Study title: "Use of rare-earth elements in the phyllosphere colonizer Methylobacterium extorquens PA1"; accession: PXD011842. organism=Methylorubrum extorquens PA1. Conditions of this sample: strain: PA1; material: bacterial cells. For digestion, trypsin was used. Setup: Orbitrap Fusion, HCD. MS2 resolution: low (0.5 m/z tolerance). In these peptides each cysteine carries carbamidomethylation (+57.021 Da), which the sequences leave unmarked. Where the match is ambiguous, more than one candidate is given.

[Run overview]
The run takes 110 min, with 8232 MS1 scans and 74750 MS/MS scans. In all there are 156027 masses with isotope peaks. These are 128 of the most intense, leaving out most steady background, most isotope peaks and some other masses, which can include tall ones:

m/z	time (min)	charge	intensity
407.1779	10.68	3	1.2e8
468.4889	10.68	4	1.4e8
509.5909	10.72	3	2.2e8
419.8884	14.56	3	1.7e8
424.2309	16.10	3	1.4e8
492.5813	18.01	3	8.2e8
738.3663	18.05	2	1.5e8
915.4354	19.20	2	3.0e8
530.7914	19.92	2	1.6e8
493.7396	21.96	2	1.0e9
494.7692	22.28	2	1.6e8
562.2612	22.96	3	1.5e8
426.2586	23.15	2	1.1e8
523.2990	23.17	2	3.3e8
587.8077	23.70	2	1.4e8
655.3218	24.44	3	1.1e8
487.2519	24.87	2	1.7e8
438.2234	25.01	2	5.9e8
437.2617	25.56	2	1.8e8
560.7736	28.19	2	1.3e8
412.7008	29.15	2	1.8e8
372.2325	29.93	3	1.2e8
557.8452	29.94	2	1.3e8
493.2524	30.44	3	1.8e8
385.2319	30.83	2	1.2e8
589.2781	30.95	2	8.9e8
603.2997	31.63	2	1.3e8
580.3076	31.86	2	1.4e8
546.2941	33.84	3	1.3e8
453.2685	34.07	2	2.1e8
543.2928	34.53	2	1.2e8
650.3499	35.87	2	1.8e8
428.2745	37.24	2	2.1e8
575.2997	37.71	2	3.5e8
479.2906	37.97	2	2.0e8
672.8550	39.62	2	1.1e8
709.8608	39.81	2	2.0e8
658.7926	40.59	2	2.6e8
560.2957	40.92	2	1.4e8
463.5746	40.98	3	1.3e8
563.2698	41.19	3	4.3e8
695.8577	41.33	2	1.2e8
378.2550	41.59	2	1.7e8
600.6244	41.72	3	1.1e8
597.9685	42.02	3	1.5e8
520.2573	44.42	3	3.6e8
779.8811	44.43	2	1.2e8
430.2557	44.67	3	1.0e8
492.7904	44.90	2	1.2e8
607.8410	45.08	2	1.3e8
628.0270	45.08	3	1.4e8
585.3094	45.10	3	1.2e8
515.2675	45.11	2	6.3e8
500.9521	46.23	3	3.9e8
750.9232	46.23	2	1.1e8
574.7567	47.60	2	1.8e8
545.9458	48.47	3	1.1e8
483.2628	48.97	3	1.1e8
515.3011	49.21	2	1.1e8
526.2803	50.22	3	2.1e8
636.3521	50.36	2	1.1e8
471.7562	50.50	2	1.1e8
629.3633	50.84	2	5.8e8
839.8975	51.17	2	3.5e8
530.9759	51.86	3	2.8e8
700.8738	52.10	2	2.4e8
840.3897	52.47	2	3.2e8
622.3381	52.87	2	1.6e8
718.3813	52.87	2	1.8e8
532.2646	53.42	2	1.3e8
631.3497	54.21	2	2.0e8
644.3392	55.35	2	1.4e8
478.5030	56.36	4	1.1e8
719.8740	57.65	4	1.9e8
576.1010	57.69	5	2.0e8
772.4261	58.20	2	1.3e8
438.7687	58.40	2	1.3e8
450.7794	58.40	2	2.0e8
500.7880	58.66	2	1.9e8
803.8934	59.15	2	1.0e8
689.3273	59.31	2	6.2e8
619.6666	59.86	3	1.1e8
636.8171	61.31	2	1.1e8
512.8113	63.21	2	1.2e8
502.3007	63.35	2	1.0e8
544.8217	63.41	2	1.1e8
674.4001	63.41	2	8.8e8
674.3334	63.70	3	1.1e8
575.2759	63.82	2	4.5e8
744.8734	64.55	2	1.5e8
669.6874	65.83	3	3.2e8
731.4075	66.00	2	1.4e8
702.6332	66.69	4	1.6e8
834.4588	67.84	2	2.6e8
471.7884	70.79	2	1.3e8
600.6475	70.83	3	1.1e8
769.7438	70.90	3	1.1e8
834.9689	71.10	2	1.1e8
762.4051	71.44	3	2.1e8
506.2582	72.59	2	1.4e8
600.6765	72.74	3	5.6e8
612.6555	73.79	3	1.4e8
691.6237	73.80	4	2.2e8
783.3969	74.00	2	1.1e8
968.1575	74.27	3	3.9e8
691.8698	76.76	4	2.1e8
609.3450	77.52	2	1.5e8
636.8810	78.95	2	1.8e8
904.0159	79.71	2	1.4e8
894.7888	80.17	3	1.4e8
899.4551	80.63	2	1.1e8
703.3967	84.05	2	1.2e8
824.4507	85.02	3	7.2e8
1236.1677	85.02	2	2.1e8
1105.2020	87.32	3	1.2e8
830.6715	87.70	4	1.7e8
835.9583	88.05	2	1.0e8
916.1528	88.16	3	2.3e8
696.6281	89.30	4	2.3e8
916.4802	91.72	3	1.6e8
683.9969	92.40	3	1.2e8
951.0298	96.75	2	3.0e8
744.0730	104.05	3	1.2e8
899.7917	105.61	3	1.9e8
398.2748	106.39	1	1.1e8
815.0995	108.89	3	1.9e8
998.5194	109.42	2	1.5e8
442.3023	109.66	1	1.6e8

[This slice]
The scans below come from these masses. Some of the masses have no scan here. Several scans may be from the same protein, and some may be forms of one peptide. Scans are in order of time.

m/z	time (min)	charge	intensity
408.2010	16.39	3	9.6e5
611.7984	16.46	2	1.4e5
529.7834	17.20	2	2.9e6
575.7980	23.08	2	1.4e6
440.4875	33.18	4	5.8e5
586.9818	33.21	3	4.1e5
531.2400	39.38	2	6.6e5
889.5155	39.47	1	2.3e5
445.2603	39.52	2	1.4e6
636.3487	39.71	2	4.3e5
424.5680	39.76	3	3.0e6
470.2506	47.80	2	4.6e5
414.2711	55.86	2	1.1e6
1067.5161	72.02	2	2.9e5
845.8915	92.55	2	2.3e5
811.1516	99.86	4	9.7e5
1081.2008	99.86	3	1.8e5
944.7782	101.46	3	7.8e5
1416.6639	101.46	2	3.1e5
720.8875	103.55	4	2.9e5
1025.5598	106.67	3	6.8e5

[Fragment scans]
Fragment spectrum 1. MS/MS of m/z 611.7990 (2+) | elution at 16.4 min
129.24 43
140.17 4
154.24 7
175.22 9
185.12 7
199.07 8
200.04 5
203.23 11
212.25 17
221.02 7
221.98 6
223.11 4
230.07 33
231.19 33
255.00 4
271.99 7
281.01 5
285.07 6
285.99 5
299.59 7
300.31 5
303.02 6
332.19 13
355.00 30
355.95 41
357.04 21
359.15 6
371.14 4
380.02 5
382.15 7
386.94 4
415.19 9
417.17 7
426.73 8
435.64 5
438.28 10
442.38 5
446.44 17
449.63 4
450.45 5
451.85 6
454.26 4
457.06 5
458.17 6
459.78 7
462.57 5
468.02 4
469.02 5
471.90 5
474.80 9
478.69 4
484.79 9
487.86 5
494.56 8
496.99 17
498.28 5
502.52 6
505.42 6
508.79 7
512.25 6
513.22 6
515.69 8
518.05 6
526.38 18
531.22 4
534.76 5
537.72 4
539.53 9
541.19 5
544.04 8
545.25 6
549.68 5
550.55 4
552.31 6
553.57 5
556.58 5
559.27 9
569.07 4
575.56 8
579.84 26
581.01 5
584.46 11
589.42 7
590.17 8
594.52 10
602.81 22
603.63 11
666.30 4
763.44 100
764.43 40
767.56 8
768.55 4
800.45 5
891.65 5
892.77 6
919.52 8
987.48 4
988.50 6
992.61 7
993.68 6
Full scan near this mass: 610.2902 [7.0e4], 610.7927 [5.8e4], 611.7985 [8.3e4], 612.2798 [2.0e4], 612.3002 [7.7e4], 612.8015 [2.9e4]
Fragment annotation:
  763.44 y6
  764.43 y6 isotope
  602.81 p-H2O++
  496.99 y8++
  446.44 y7++
  332.19 b3
  203.23 a2
  175.22 y1
  992.61 y8
  359.15 y3
  891.65 y7
  442.38 b4-H2O
  666.30 y5
Proposed peptide: TETKPFCSPR
Probability: 99%
Source protein: DNA gyrase inhibitor YacG (yacG, A9W613, Methylorubrum extorquens)

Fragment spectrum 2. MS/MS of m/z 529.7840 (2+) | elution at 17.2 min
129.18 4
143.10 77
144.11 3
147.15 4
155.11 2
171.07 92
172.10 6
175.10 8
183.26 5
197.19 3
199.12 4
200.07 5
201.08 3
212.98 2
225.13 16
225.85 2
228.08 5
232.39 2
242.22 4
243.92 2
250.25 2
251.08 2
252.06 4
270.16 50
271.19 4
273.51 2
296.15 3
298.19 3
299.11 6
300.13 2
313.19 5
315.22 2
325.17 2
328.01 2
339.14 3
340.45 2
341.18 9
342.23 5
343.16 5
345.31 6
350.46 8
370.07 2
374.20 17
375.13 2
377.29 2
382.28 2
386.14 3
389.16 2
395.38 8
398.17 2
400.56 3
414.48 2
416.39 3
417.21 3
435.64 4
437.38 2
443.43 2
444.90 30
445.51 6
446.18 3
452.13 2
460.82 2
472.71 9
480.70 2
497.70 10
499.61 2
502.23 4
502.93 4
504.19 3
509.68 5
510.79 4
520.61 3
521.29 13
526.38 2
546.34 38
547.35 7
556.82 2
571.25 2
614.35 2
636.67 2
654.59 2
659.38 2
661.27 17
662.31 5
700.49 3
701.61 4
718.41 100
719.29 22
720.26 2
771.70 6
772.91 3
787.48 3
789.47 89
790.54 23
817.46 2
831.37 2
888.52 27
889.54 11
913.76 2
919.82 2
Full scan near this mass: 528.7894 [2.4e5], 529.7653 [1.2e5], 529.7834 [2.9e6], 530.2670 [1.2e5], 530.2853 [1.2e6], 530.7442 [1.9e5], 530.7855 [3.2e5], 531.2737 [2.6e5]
Fragment annotation:
  718.41 y8
  171.07 b2
  789.47 y9
  143.10 a2
  270.16 b3
  546.34 y6
  444.90 y10++
  888.52 y10
  790.54 y9 isotope
  719.29 y8 isotope
  374.20 y4
  661.27 y7
  889.54 y10 isotope
  341.18 b4
  175.10 y1
  547.35 y6 isotope
  662.31 y7 isotope
  313.19 a4
  252.06 b3-H2O
  242.22 a3
  398.17 b5
  375.13 y4 isotope
  614.35 b7
Proposed peptide: AVVAGDTAGAAR
Probability: 99%
Source protein: prephenate dehydratase (TK0001_6182, A0A2N9AZJ7, Methylorubrum extorquens)

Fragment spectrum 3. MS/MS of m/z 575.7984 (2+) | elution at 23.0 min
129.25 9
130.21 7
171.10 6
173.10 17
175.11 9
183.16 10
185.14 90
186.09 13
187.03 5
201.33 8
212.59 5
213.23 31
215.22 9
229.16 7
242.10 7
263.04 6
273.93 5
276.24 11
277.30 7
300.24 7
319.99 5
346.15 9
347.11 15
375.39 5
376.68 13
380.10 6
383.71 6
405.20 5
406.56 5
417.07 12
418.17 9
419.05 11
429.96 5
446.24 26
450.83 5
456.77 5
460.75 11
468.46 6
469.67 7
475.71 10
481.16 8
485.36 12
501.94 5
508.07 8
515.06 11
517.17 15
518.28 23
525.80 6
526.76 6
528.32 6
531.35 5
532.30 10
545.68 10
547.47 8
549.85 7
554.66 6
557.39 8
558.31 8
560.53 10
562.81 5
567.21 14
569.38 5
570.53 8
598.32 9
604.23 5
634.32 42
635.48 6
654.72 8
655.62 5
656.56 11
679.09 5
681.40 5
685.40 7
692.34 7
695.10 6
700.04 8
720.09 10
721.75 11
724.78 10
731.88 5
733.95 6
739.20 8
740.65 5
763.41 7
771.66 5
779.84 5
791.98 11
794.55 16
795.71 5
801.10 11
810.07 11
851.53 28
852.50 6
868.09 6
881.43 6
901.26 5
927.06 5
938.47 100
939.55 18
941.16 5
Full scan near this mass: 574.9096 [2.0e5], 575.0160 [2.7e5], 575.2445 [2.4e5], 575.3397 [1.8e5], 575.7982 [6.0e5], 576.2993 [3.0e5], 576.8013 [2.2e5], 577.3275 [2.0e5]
Fragment annotation:
  938.47 y9
  185.14 a2
  634.32 y6
  213.23 b2
  851.53 y8
  446.24 y4
  939.55 y9 isotope
  794.55 y7
  517.17 b5
  276.24 y2
  175.11 y1
  547.47 y5
  300.24 b3
  852.50 y8 isotope
  635.48 y6 isotope
  604.23 b6
  375.39 y3
  795.71 y7 isotope
Proposed peptide: VLSGCSTAVTR
Probability: 99%
Source protein: Glutamate and aspartate transporter subunit ATP-binding component of ABC superfamily (gltL, A0A2N9ALT5, Methylorubrum extorquens)

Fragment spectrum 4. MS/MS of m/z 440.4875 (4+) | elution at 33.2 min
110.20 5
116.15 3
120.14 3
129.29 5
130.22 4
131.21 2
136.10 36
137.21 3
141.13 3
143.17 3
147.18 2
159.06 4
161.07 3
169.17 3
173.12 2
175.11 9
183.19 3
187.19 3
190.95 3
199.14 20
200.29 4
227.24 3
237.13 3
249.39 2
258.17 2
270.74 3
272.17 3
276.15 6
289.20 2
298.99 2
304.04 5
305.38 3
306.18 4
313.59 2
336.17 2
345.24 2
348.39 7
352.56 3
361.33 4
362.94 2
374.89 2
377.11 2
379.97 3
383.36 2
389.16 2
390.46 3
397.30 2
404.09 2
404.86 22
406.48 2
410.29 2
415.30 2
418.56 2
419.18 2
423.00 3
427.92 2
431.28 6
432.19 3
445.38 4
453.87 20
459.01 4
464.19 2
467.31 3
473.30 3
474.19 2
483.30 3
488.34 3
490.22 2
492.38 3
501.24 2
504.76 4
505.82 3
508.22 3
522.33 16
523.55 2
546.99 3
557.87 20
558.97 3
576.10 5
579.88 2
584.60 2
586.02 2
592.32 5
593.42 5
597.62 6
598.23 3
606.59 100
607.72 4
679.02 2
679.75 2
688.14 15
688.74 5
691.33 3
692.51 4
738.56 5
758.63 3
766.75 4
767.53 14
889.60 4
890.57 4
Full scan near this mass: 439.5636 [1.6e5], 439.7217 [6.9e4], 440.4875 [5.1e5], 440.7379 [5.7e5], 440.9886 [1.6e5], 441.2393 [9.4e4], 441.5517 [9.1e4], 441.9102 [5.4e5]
Fragment annotation:
  606.59 y10++
  136.10 Imm-Y
  404.86 y10+++
  199.14 a2
  453.87 y7++
  557.87 y9++
  522.33 y8++
  688.14 y11++
  175.11 y1
  276.15 y2
  120.14 Imm-F
  227.24 b2
Proposed peptide: IIGTYPAHPFRETTR
Probability: 99%
Source protein: prephenate dehydratase (TK0001_6182, A0A2N9AZJ7, Methylorubrum extorquens)

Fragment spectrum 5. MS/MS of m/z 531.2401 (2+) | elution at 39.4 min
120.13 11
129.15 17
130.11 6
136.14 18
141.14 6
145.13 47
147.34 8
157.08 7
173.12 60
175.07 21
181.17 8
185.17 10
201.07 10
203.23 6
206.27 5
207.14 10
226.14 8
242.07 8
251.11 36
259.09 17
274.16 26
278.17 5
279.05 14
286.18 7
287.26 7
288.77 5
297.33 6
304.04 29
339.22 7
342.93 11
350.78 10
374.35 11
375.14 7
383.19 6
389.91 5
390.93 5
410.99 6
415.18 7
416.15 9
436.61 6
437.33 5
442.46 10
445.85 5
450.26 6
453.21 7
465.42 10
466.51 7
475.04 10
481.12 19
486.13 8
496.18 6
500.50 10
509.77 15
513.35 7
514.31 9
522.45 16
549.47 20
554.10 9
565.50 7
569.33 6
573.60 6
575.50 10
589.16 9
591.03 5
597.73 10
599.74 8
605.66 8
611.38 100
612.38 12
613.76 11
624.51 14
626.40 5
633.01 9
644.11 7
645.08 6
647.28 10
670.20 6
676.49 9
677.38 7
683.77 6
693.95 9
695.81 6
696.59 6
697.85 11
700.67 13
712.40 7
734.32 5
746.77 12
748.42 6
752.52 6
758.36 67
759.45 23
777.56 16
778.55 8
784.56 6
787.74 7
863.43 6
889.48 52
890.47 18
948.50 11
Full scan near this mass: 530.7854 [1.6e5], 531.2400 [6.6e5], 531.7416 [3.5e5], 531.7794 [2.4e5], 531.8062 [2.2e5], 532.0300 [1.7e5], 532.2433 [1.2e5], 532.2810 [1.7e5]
Fragment annotation:
  611.38 y5
  758.36 y6
  173.12 b2
  889.48 y7
  145.13 a2
  304.04 y2 or b3
  759.45 y6 isotope
  175.07 y1
  890.47 y7 isotope
  136.14 Imm-Y
  522.45 p-H2O++
  612.38 y5 isotope
  120.13 Imm-F
  554.10 y4
  157.08 y1-H2O
  450.26 y3-NH3
Proposed peptide: TAMFGSYER
Probability: 99%
Source protein: ABC transporter substrate-binding protein (KEC54_01465, A0AAX3WG59, Methylorubrum extorquens)

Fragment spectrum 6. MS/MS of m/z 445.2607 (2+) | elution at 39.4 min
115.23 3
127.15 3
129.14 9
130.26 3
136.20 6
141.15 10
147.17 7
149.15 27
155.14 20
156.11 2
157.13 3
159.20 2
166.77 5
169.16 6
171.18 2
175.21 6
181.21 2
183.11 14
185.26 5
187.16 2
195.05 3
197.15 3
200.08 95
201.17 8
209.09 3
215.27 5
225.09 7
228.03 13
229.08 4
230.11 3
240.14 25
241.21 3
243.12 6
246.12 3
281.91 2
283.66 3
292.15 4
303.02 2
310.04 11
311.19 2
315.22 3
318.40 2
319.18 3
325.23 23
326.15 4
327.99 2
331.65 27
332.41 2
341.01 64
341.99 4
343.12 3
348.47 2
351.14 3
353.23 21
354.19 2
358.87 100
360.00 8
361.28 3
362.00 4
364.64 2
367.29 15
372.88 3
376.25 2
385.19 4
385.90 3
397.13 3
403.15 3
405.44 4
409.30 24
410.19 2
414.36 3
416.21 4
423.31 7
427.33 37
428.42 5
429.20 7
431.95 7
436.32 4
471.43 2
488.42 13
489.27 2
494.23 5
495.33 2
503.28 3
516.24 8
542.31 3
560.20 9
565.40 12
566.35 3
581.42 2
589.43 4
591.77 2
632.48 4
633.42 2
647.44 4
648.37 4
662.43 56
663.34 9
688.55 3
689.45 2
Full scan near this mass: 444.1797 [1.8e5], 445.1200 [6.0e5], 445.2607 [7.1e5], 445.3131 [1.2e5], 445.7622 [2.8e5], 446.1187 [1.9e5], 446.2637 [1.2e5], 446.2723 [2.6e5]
Fragment annotation:
  200.08 a2
  662.43 y6
  331.65 y6++
  325.23 b3
  228.03 b2
  565.40 y5
  129.14 y1-H2O
  663.34 y6 isotope
  147.17 y1
  423.31 y3
  136.20 Imm-Y
  292.15 y2-H2O
  566.35 y5 isotope
Proposed peptide: NIPAALYK
Probability: 98%
Source protein: prephenate dehydratase (TK0001_6182, A0A2N9AZJ7, Methylorubrum extorquens)

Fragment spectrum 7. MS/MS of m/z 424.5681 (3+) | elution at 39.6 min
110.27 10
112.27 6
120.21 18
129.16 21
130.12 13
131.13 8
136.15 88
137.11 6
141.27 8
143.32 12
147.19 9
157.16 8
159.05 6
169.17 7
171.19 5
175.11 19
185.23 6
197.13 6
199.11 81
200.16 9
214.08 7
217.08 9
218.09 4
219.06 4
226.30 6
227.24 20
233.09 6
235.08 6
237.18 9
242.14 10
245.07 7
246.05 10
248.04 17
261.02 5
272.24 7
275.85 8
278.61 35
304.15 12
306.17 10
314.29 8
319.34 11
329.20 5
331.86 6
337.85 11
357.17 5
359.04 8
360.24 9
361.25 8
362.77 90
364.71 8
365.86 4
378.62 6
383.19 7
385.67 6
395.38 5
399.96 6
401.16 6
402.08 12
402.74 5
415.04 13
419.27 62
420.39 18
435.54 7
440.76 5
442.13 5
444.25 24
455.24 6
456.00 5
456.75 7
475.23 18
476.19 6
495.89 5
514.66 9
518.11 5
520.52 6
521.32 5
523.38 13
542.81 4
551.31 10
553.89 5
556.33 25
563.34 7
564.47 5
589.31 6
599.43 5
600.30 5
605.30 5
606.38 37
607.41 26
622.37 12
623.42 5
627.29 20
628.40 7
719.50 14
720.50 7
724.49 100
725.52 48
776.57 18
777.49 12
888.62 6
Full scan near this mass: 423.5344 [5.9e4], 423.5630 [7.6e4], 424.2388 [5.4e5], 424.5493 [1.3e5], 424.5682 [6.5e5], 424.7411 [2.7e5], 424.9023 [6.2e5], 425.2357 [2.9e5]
Against scan 4, this peptide measures about 487.24 Da lighter. Shared peaks include that scan's b2 and y1. Shifted by that mass, divided by the ion's charge: that scan's y8++ to 278.61 (y4++ here), y10++ to 362.77 (y6++ here), y11++ to 444.25 (y7++ here).
Fragment annotation:
  724.49 y6
  362.77 y6++
  136.15 Imm-Y
  199.11 a2
  419.27 y3
  725.52 y6 isotope
  278.61 y4++
  556.33 y4
  444.25 y7++
  627.29 y5
  227.24 b2
  175.11 y1
  120.21 Imm-F
  420.39 y3 isotope
  523.38 y9++
  157.16 y1-H2O
  359.04 b7++
  628.40 y5 isotope
Proposed peptide: IIGTYPAHPFR
Probability: 99%
Source protein: prephenate dehydratase (TK0001_6182, A0A2N9AZJ7, Methylorubrum extorquens)

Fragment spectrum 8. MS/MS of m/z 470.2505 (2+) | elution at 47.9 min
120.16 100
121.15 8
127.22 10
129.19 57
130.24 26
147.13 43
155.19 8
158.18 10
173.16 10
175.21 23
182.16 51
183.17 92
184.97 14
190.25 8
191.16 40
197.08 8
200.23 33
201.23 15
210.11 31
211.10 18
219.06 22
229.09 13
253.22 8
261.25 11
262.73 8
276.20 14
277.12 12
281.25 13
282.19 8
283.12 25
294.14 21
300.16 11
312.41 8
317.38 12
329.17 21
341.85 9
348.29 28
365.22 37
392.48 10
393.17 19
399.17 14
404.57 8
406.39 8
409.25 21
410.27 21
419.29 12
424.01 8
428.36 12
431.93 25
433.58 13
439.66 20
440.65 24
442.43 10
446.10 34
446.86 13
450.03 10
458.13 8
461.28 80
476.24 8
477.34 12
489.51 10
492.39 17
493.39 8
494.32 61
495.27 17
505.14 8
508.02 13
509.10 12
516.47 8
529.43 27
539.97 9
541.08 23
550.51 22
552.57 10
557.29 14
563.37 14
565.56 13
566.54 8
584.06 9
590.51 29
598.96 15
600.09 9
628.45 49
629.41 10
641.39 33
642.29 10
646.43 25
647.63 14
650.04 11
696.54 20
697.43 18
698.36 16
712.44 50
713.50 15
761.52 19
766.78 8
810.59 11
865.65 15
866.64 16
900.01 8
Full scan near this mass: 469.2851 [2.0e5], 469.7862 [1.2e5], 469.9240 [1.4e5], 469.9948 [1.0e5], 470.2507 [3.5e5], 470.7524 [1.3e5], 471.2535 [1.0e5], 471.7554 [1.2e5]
Fragment annotation:
  120.16 Imm-F
  461.28 p-H2O++
  494.32 y4
  129.19 y1-H2O
  712.44 y6
  147.13 y1
  365.22 y3
  641.39 y5
  200.23 a2
  210.11 b2-H2O
  646.43 b6
  294.14 y2
  495.27 y4 isotope
  713.50 y6 isotope
  557.29 b5-H2O
  276.20 y2-H2O
  281.25 b3-H2O
  642.29 y5 isotope
  406.39 y7++
Proposed peptide: QVAFEAFK
Probability: 99%
Source protein: ABC transporter substrate-binding protein (KEC54_01465, A0AAX3WG59, Methylorubrum extorquens)

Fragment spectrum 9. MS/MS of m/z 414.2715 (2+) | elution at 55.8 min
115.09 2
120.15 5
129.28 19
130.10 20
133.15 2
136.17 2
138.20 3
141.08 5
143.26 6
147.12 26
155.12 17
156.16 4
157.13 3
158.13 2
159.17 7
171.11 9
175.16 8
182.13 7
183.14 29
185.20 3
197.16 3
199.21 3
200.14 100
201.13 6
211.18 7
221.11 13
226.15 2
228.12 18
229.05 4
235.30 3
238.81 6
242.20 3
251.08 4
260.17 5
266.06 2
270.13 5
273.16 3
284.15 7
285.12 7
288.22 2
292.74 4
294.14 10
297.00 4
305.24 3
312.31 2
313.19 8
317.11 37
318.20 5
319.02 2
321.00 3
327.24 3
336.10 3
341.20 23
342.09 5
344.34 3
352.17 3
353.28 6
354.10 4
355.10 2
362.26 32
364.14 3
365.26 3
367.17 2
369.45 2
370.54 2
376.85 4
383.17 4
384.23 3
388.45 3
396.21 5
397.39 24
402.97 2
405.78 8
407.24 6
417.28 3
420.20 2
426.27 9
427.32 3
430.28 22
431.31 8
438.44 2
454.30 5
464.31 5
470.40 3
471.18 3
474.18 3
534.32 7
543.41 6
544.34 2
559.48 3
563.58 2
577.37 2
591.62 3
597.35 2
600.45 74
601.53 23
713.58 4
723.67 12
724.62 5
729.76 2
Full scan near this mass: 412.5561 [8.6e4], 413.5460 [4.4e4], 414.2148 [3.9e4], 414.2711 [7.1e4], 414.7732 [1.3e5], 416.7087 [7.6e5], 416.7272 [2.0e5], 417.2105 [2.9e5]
Fragment annotation:
  200.14 a2
  600.45 y6
  317.11 y3
  147.12 y1
  601.53 y6 isotope
  430.28 y4
  130.10 y1-NH3
  228.12 b2
  431.31 y4 isotope
  211.18 b2-NH3
  543.41 y5
  260.17 y2
  242.20 y2-H2O
  544.34 y5 isotope
Proposed peptide: NLGLIGIK
Probability: 99%
Source protein: ABC transporter substrate-binding protein (KEC54_01465, A0AAX3WG59, Methylorubrum extorquens)

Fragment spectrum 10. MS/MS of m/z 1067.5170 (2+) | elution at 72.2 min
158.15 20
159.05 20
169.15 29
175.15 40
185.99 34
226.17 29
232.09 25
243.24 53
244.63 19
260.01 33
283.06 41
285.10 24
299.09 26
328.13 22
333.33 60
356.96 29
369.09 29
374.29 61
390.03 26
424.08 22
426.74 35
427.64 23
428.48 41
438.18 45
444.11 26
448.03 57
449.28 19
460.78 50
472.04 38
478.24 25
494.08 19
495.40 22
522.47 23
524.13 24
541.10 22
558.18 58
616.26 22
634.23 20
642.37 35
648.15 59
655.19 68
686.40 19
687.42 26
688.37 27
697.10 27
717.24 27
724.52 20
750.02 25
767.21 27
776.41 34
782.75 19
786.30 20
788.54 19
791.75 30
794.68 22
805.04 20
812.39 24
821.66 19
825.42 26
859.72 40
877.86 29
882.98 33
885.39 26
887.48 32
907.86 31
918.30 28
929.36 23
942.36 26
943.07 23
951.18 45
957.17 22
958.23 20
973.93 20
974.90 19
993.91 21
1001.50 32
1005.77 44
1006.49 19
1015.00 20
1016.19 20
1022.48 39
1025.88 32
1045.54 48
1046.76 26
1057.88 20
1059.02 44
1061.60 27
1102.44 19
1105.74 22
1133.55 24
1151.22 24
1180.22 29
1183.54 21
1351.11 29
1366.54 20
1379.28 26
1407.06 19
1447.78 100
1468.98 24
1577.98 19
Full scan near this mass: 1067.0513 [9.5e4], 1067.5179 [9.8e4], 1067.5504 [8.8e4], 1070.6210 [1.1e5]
Fragment annotation:
  1447.78 y13
  374.29 b3
  333.33 y3
  648.15 y6
  558.18 b5
  448.03 y4
  175.15 y1
  260.01 b2
  356.96 b3-NH3
  767.21 b7-NH3
  687.42 b6
  232.09 a2
  541.10 b5-NH3
  724.52 y13++
Proposed peptide: CVNALEPFQEGQITVDGTR
Probability: 99%
Source protein: Glutamate and aspartate transporter subunit ATP-binding component of ABC superfamily (gltL, A0A2N9ALT5, Methylorubrum extorquens)

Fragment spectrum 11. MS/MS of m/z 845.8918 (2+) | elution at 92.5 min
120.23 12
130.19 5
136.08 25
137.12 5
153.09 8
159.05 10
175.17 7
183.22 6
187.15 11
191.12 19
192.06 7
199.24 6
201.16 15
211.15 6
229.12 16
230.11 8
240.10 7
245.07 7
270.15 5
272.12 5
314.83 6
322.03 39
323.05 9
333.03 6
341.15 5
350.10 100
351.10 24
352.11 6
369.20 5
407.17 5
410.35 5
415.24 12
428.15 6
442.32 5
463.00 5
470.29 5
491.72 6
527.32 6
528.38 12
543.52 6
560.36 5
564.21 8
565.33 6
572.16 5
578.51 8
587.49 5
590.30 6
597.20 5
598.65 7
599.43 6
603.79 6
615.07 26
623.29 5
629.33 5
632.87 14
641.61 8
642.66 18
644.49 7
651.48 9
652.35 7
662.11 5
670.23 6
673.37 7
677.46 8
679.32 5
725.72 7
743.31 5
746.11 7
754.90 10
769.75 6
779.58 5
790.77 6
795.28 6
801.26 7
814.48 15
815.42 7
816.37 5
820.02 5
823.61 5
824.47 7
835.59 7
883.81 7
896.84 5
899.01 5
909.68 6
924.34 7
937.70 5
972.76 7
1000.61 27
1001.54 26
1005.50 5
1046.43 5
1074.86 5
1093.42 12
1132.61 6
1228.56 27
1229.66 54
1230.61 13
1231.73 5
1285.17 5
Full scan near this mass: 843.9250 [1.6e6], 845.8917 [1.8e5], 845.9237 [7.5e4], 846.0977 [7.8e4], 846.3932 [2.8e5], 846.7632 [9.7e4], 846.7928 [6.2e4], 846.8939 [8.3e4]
Fragment annotation:
  350.10 b2
  322.03 a2
  1000.61 y7
  1228.56 y9
  615.07 y9++
  351.10 b2 isotope
  814.48 y6
  159.05 Imm-W
  651.48 y5
  564.21 y4
  815.42 y6 isotope
  673.37 b5-H2O
  175.17 y1
  560.36 b4
Proposed peptide: YWIPMWYSPEYR
Probability: 99%
Source protein: ABC transporter substrate-binding protein (KEC54_01465, A0AAX3WG59, Methylorubrum extorquens)

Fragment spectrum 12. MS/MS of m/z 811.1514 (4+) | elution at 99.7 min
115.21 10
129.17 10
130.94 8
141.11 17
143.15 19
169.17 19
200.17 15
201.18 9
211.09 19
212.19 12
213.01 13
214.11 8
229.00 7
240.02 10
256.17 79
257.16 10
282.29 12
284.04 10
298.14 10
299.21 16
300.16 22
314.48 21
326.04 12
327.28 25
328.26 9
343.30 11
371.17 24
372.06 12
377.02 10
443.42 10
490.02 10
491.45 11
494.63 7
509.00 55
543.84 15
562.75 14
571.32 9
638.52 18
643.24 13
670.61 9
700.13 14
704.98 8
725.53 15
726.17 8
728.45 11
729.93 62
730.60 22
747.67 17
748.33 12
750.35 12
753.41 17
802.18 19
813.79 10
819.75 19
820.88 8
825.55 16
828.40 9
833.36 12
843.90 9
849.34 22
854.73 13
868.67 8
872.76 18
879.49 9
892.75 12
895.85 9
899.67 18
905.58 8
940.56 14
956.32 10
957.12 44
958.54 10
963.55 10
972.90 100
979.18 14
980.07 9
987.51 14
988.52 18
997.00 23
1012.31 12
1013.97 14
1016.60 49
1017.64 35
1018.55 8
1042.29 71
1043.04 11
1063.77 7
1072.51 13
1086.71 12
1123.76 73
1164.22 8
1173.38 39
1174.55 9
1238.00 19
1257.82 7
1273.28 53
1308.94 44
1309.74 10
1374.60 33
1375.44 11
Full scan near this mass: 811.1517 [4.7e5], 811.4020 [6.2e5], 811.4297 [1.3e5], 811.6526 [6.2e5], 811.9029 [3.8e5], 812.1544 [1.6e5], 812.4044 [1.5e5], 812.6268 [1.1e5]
Fragment annotation:
  972.90 y26+++
  256.17 b3
  1123.76 y19++
  1042.29 y18++
  1273.28 y22++
  957.12 y16++
  1308.94 y23++
  1173.38 y20++
  1374.60 y24++
  327.28 b4
  849.34 y22+++
  1238.00 y21++
  143.15 b2
  899.67 y15++
  1072.51 y9
  491.45 y4
  115.21 a2
  828.40 y7
  879.49 b10-H2O
Proposed peptide: AALAPAMAAEVYGLDILERDVEDEAHNTTR
Probability: 99%
Source protein: prephenate dehydratase (TK0001_6182, A0A2N9AZJ7, Methylorubrum extorquens)

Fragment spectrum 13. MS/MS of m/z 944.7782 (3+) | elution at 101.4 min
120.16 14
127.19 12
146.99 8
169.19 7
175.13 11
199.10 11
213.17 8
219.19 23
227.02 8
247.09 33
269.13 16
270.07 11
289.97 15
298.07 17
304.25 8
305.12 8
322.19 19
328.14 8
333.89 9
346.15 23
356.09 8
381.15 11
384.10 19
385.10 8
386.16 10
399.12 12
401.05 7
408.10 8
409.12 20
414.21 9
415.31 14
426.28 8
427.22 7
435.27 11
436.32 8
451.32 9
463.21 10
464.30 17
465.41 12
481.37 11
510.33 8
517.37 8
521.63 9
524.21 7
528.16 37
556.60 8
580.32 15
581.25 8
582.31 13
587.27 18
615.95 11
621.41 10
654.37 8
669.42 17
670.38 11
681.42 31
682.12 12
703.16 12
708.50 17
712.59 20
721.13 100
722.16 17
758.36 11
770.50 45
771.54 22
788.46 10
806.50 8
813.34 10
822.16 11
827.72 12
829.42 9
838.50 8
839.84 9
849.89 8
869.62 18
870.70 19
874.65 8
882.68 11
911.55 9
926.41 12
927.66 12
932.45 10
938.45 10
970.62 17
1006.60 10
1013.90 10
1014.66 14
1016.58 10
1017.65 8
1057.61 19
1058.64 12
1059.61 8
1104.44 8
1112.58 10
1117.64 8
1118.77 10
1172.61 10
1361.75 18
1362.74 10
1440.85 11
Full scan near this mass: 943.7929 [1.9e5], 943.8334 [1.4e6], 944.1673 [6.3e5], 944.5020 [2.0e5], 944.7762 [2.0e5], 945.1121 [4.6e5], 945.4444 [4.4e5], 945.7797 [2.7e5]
Fragment annotation:
  721.13 y13++
  770.50 y6
  247.09 b2
  219.19 a2
  771.54 y6 isotope
  1057.61 y9
  322.19 y2
  869.62 y7
  669.42 y5
  970.62 y8
  580.32 b5
  120.16 Imm-F
  582.31 y4
  1058.64 y9 isotope
  1440.85 y13
  435.27 y3
  175.13 y1
  1013.90 y18++
  1172.61 y10
  788.46 b7-H2O
  806.50 b7
  305.12 y2-NH3
  304.25 y2-H2O
Proposed peptide: FVVFSPEPAECEPGNDSTVTSFIFR
Probability: 99%
Source protein: prephenate dehydratase (TK0001_6182, A0A2N9AZJ7, Methylorubrum extorquens)

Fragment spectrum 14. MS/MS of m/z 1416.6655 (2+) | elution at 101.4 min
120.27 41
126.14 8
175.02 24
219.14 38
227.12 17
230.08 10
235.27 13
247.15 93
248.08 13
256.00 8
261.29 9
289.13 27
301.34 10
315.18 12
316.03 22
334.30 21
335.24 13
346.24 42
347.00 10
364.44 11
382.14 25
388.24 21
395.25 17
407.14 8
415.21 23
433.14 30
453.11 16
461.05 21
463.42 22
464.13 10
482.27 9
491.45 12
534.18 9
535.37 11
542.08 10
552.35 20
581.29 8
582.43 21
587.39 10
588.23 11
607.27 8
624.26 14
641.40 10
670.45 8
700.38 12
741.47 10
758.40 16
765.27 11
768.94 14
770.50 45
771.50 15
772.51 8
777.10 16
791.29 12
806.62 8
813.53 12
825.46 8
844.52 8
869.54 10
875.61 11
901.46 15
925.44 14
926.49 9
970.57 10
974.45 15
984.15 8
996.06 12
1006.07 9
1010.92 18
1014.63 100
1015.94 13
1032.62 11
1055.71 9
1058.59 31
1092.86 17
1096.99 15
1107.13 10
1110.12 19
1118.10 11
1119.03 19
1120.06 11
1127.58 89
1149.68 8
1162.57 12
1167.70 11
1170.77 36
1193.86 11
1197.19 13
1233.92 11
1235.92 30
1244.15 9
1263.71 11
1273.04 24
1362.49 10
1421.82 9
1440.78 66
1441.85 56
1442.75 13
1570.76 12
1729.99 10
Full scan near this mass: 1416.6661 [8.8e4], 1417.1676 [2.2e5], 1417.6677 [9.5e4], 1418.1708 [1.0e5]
Same neutral mass as scan 13, in a different charge state and at about the same time. Shared peaks include that scan's b2, y1, y4, y6, y7, y8 and y13.
Fragment annotation:
  247.15 b2
  1440.78 y13
  1441.85 y13 isotope
  770.50 y6
  346.24 b3
  219.14 a2
  1170.77 y21++
  175.02 y1
  582.43 y4
  552.35 a5
  771.50 y6 isotope
  974.45 b9
  1263.71 b11
  875.61 a8
  869.54 y7
  970.57 y8
  1244.15 y22++
Proposed peptide: FVVFSPEPAECEPGNDSTVTSFIFR
Probability: 99%
Source protein: prephenate dehydratase (TK0001_6182, A0A2N9AZJ7, Methylorubrum extorquens)

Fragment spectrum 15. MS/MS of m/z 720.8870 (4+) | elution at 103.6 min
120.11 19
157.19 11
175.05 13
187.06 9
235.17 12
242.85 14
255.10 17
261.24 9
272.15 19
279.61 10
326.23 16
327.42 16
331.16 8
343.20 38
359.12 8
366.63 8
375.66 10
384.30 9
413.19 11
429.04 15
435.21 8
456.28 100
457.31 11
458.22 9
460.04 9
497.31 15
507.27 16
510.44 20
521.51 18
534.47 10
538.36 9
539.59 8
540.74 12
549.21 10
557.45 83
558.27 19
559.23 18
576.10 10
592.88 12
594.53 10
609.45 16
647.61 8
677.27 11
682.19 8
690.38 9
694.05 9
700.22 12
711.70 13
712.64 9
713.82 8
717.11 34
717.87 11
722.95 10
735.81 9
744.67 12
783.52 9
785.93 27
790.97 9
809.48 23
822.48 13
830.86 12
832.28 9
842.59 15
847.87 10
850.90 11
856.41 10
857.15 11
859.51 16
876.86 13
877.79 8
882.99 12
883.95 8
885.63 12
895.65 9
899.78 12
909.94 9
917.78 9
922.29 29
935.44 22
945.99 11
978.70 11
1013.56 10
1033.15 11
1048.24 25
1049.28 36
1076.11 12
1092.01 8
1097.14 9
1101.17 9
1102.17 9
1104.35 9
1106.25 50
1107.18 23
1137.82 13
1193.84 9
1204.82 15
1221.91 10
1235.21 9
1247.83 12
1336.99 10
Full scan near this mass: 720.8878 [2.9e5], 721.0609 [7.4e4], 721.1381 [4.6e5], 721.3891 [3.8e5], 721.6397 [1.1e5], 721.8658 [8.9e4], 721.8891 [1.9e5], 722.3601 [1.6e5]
Fragment annotation:
  456.28 y4
  557.45 y5
  1106.25 b19++
  343.20 y3
  1049.28 b18++
  717.11 b12++
  120.11 Imm-F
  272.15 y2
  558.27 y5 isotope
  175.05 y1
  1247.83 y21++
  885.63 b15++
  157.19 b2 or y1-H2O
  457.31 y4 isotope
  538.36 b9++
Proposed peptide: VGMVFQHFELFPHLSVLDNLTLAPR
Probability: 99%
Source protein: Glutamate and aspartate transporter subunit ATP-binding component of ABC superfamily (gltL, A0A2N9ALT5, Methylorubrum extorquens)

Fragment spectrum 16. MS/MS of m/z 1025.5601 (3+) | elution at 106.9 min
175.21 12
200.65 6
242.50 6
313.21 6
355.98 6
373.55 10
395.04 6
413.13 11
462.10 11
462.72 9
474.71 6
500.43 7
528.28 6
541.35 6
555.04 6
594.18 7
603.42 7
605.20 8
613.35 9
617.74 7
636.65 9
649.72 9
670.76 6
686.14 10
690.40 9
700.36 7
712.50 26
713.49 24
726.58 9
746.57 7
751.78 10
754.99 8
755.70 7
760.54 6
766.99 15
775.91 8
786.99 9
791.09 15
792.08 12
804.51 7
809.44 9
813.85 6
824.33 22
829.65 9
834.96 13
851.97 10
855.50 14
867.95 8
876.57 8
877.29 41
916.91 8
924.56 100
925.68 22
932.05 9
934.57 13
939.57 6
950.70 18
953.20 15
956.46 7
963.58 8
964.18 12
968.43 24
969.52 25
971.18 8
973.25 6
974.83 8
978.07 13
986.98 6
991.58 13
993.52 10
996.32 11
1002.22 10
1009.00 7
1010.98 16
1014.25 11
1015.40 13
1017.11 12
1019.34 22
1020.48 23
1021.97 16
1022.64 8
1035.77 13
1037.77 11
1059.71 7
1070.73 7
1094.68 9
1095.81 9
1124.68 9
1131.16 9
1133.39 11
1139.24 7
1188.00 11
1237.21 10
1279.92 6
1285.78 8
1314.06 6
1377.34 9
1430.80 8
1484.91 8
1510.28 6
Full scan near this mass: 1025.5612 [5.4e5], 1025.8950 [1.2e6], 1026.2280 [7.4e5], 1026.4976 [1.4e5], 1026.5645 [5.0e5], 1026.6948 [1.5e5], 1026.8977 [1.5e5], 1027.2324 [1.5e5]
Fragment annotation:
  924.56 y8
  712.50 y6
  968.43 b8
  925.68 y8 isotope
  791.09 b14++
  855.50 b7
  175.21 y1
  1037.77 y9
  1124.68 b21++
  809.44 y7-H2O
  1094.68 y10
  613.35 b5
  726.58 b6
  755.70 b13++
  500.43 y4
Proposed peptide: LRVDEIELPTITEALDTAGIPDPDLVIR
Probability: 99%
Source protein: Isoprenyl transferase (KEC54_11885, A0AAX3WKQ2, Methylorubrum extorquens)

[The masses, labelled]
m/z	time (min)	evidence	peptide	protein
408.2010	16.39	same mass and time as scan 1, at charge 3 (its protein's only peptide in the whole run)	TETKPFCSPR	yacG (rests on one peptide)
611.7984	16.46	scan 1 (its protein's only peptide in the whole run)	TETKPFCSPR	yacG (rests on one peptide)
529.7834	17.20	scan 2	AVVAGDTAGAAR	prephenate dehydratase (A0A2N9AZJ7)
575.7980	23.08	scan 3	VLSGCSTAVTR	gltL
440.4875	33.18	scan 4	IIGTYPAHPFRETTR	prephenate dehydratase (A0A2N9AZJ7)
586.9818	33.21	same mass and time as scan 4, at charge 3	IIGTYPAHPFRETTR	prephenate dehydratase (A0A2N9AZJ7)
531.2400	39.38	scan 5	TAMFGSYER	ABC transporter substrate-binding protein (A0AAX3WG59)
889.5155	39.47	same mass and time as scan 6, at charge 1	NIPAALYK	prephenate dehydratase (A0A2N9AZJ7)
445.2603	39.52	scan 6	NIPAALYK	prephenate dehydratase (A0A2N9AZJ7)
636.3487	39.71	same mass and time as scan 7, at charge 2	IIGTYPAHPFR	prephenate dehydratase (A0A2N9AZJ7)
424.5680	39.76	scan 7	IIGTYPAHPFR	prephenate dehydratase (A0A2N9AZJ7)
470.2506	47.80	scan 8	QVAFEAFK	ABC transporter substrate-binding protein (A0AAX3WG59)
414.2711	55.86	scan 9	NLGLIGIK	ABC transporter substrate-binding protein (A0AAX3WG59)
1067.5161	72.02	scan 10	CVNALEPFQEGQITVDGTR	gltL
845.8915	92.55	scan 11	YWIPMWYSPEYR	ABC transporter substrate-binding protein (A0AAX3WG59)
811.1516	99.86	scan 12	AALAPAMAAEVYGLDILERDVEDEAHNTTR	prephenate dehydratase (A0A2N9AZJ7)
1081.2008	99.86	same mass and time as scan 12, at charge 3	AALAPAMAAEVYGLDILERDVEDEAHNTTR	prephenate dehydratase (A0A2N9AZJ7)
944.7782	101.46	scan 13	FVVFSPEPAECEPGNDSTVTSFIFR	prephenate dehydratase (A0A2N9AZJ7)
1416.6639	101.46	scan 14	FVVFSPEPAECEPGNDSTVTSFIFR	prephenate dehydratase (A0A2N9AZJ7)
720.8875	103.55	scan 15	VGMVFQHFELFPHLSVLDNLTLAPR	gltL
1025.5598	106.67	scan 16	LRVDEIELPTITEALDTAGIPDPDLVIR	Isoprenyl transferase (A0AAX3WKQ2)

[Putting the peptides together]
- Scans 2, 4, 6, 7, 12, 13 and 14: 6 peptides of prephenate dehydratase (TK0001_6182, A0A2N9AZJ7, Methylorubrum extorquens). These scans cover residues 123-134, 145-199, 202-209 and 267-281 of its 285 residues.
- Scans 3, 10 and 15: 3 peptides of Glutamate and aspartate transporter subunit ATP-binding component of ABC superfamily (gltL, A0A2N9ALT5, Methylorubrum extorquens). These scans cover residues 32-42, 62-80 and 95-119 of its 258 residues.
- Scans 5, 8, 9 and 11: 4 peptides of ABC transporter substrate-binding protein (KEC54_01465, A0AAX3WG59, Methylorubrum extorquens). These scans cover residues 278-285, 360-368, 471-478 and 572-583 of its 620 residues.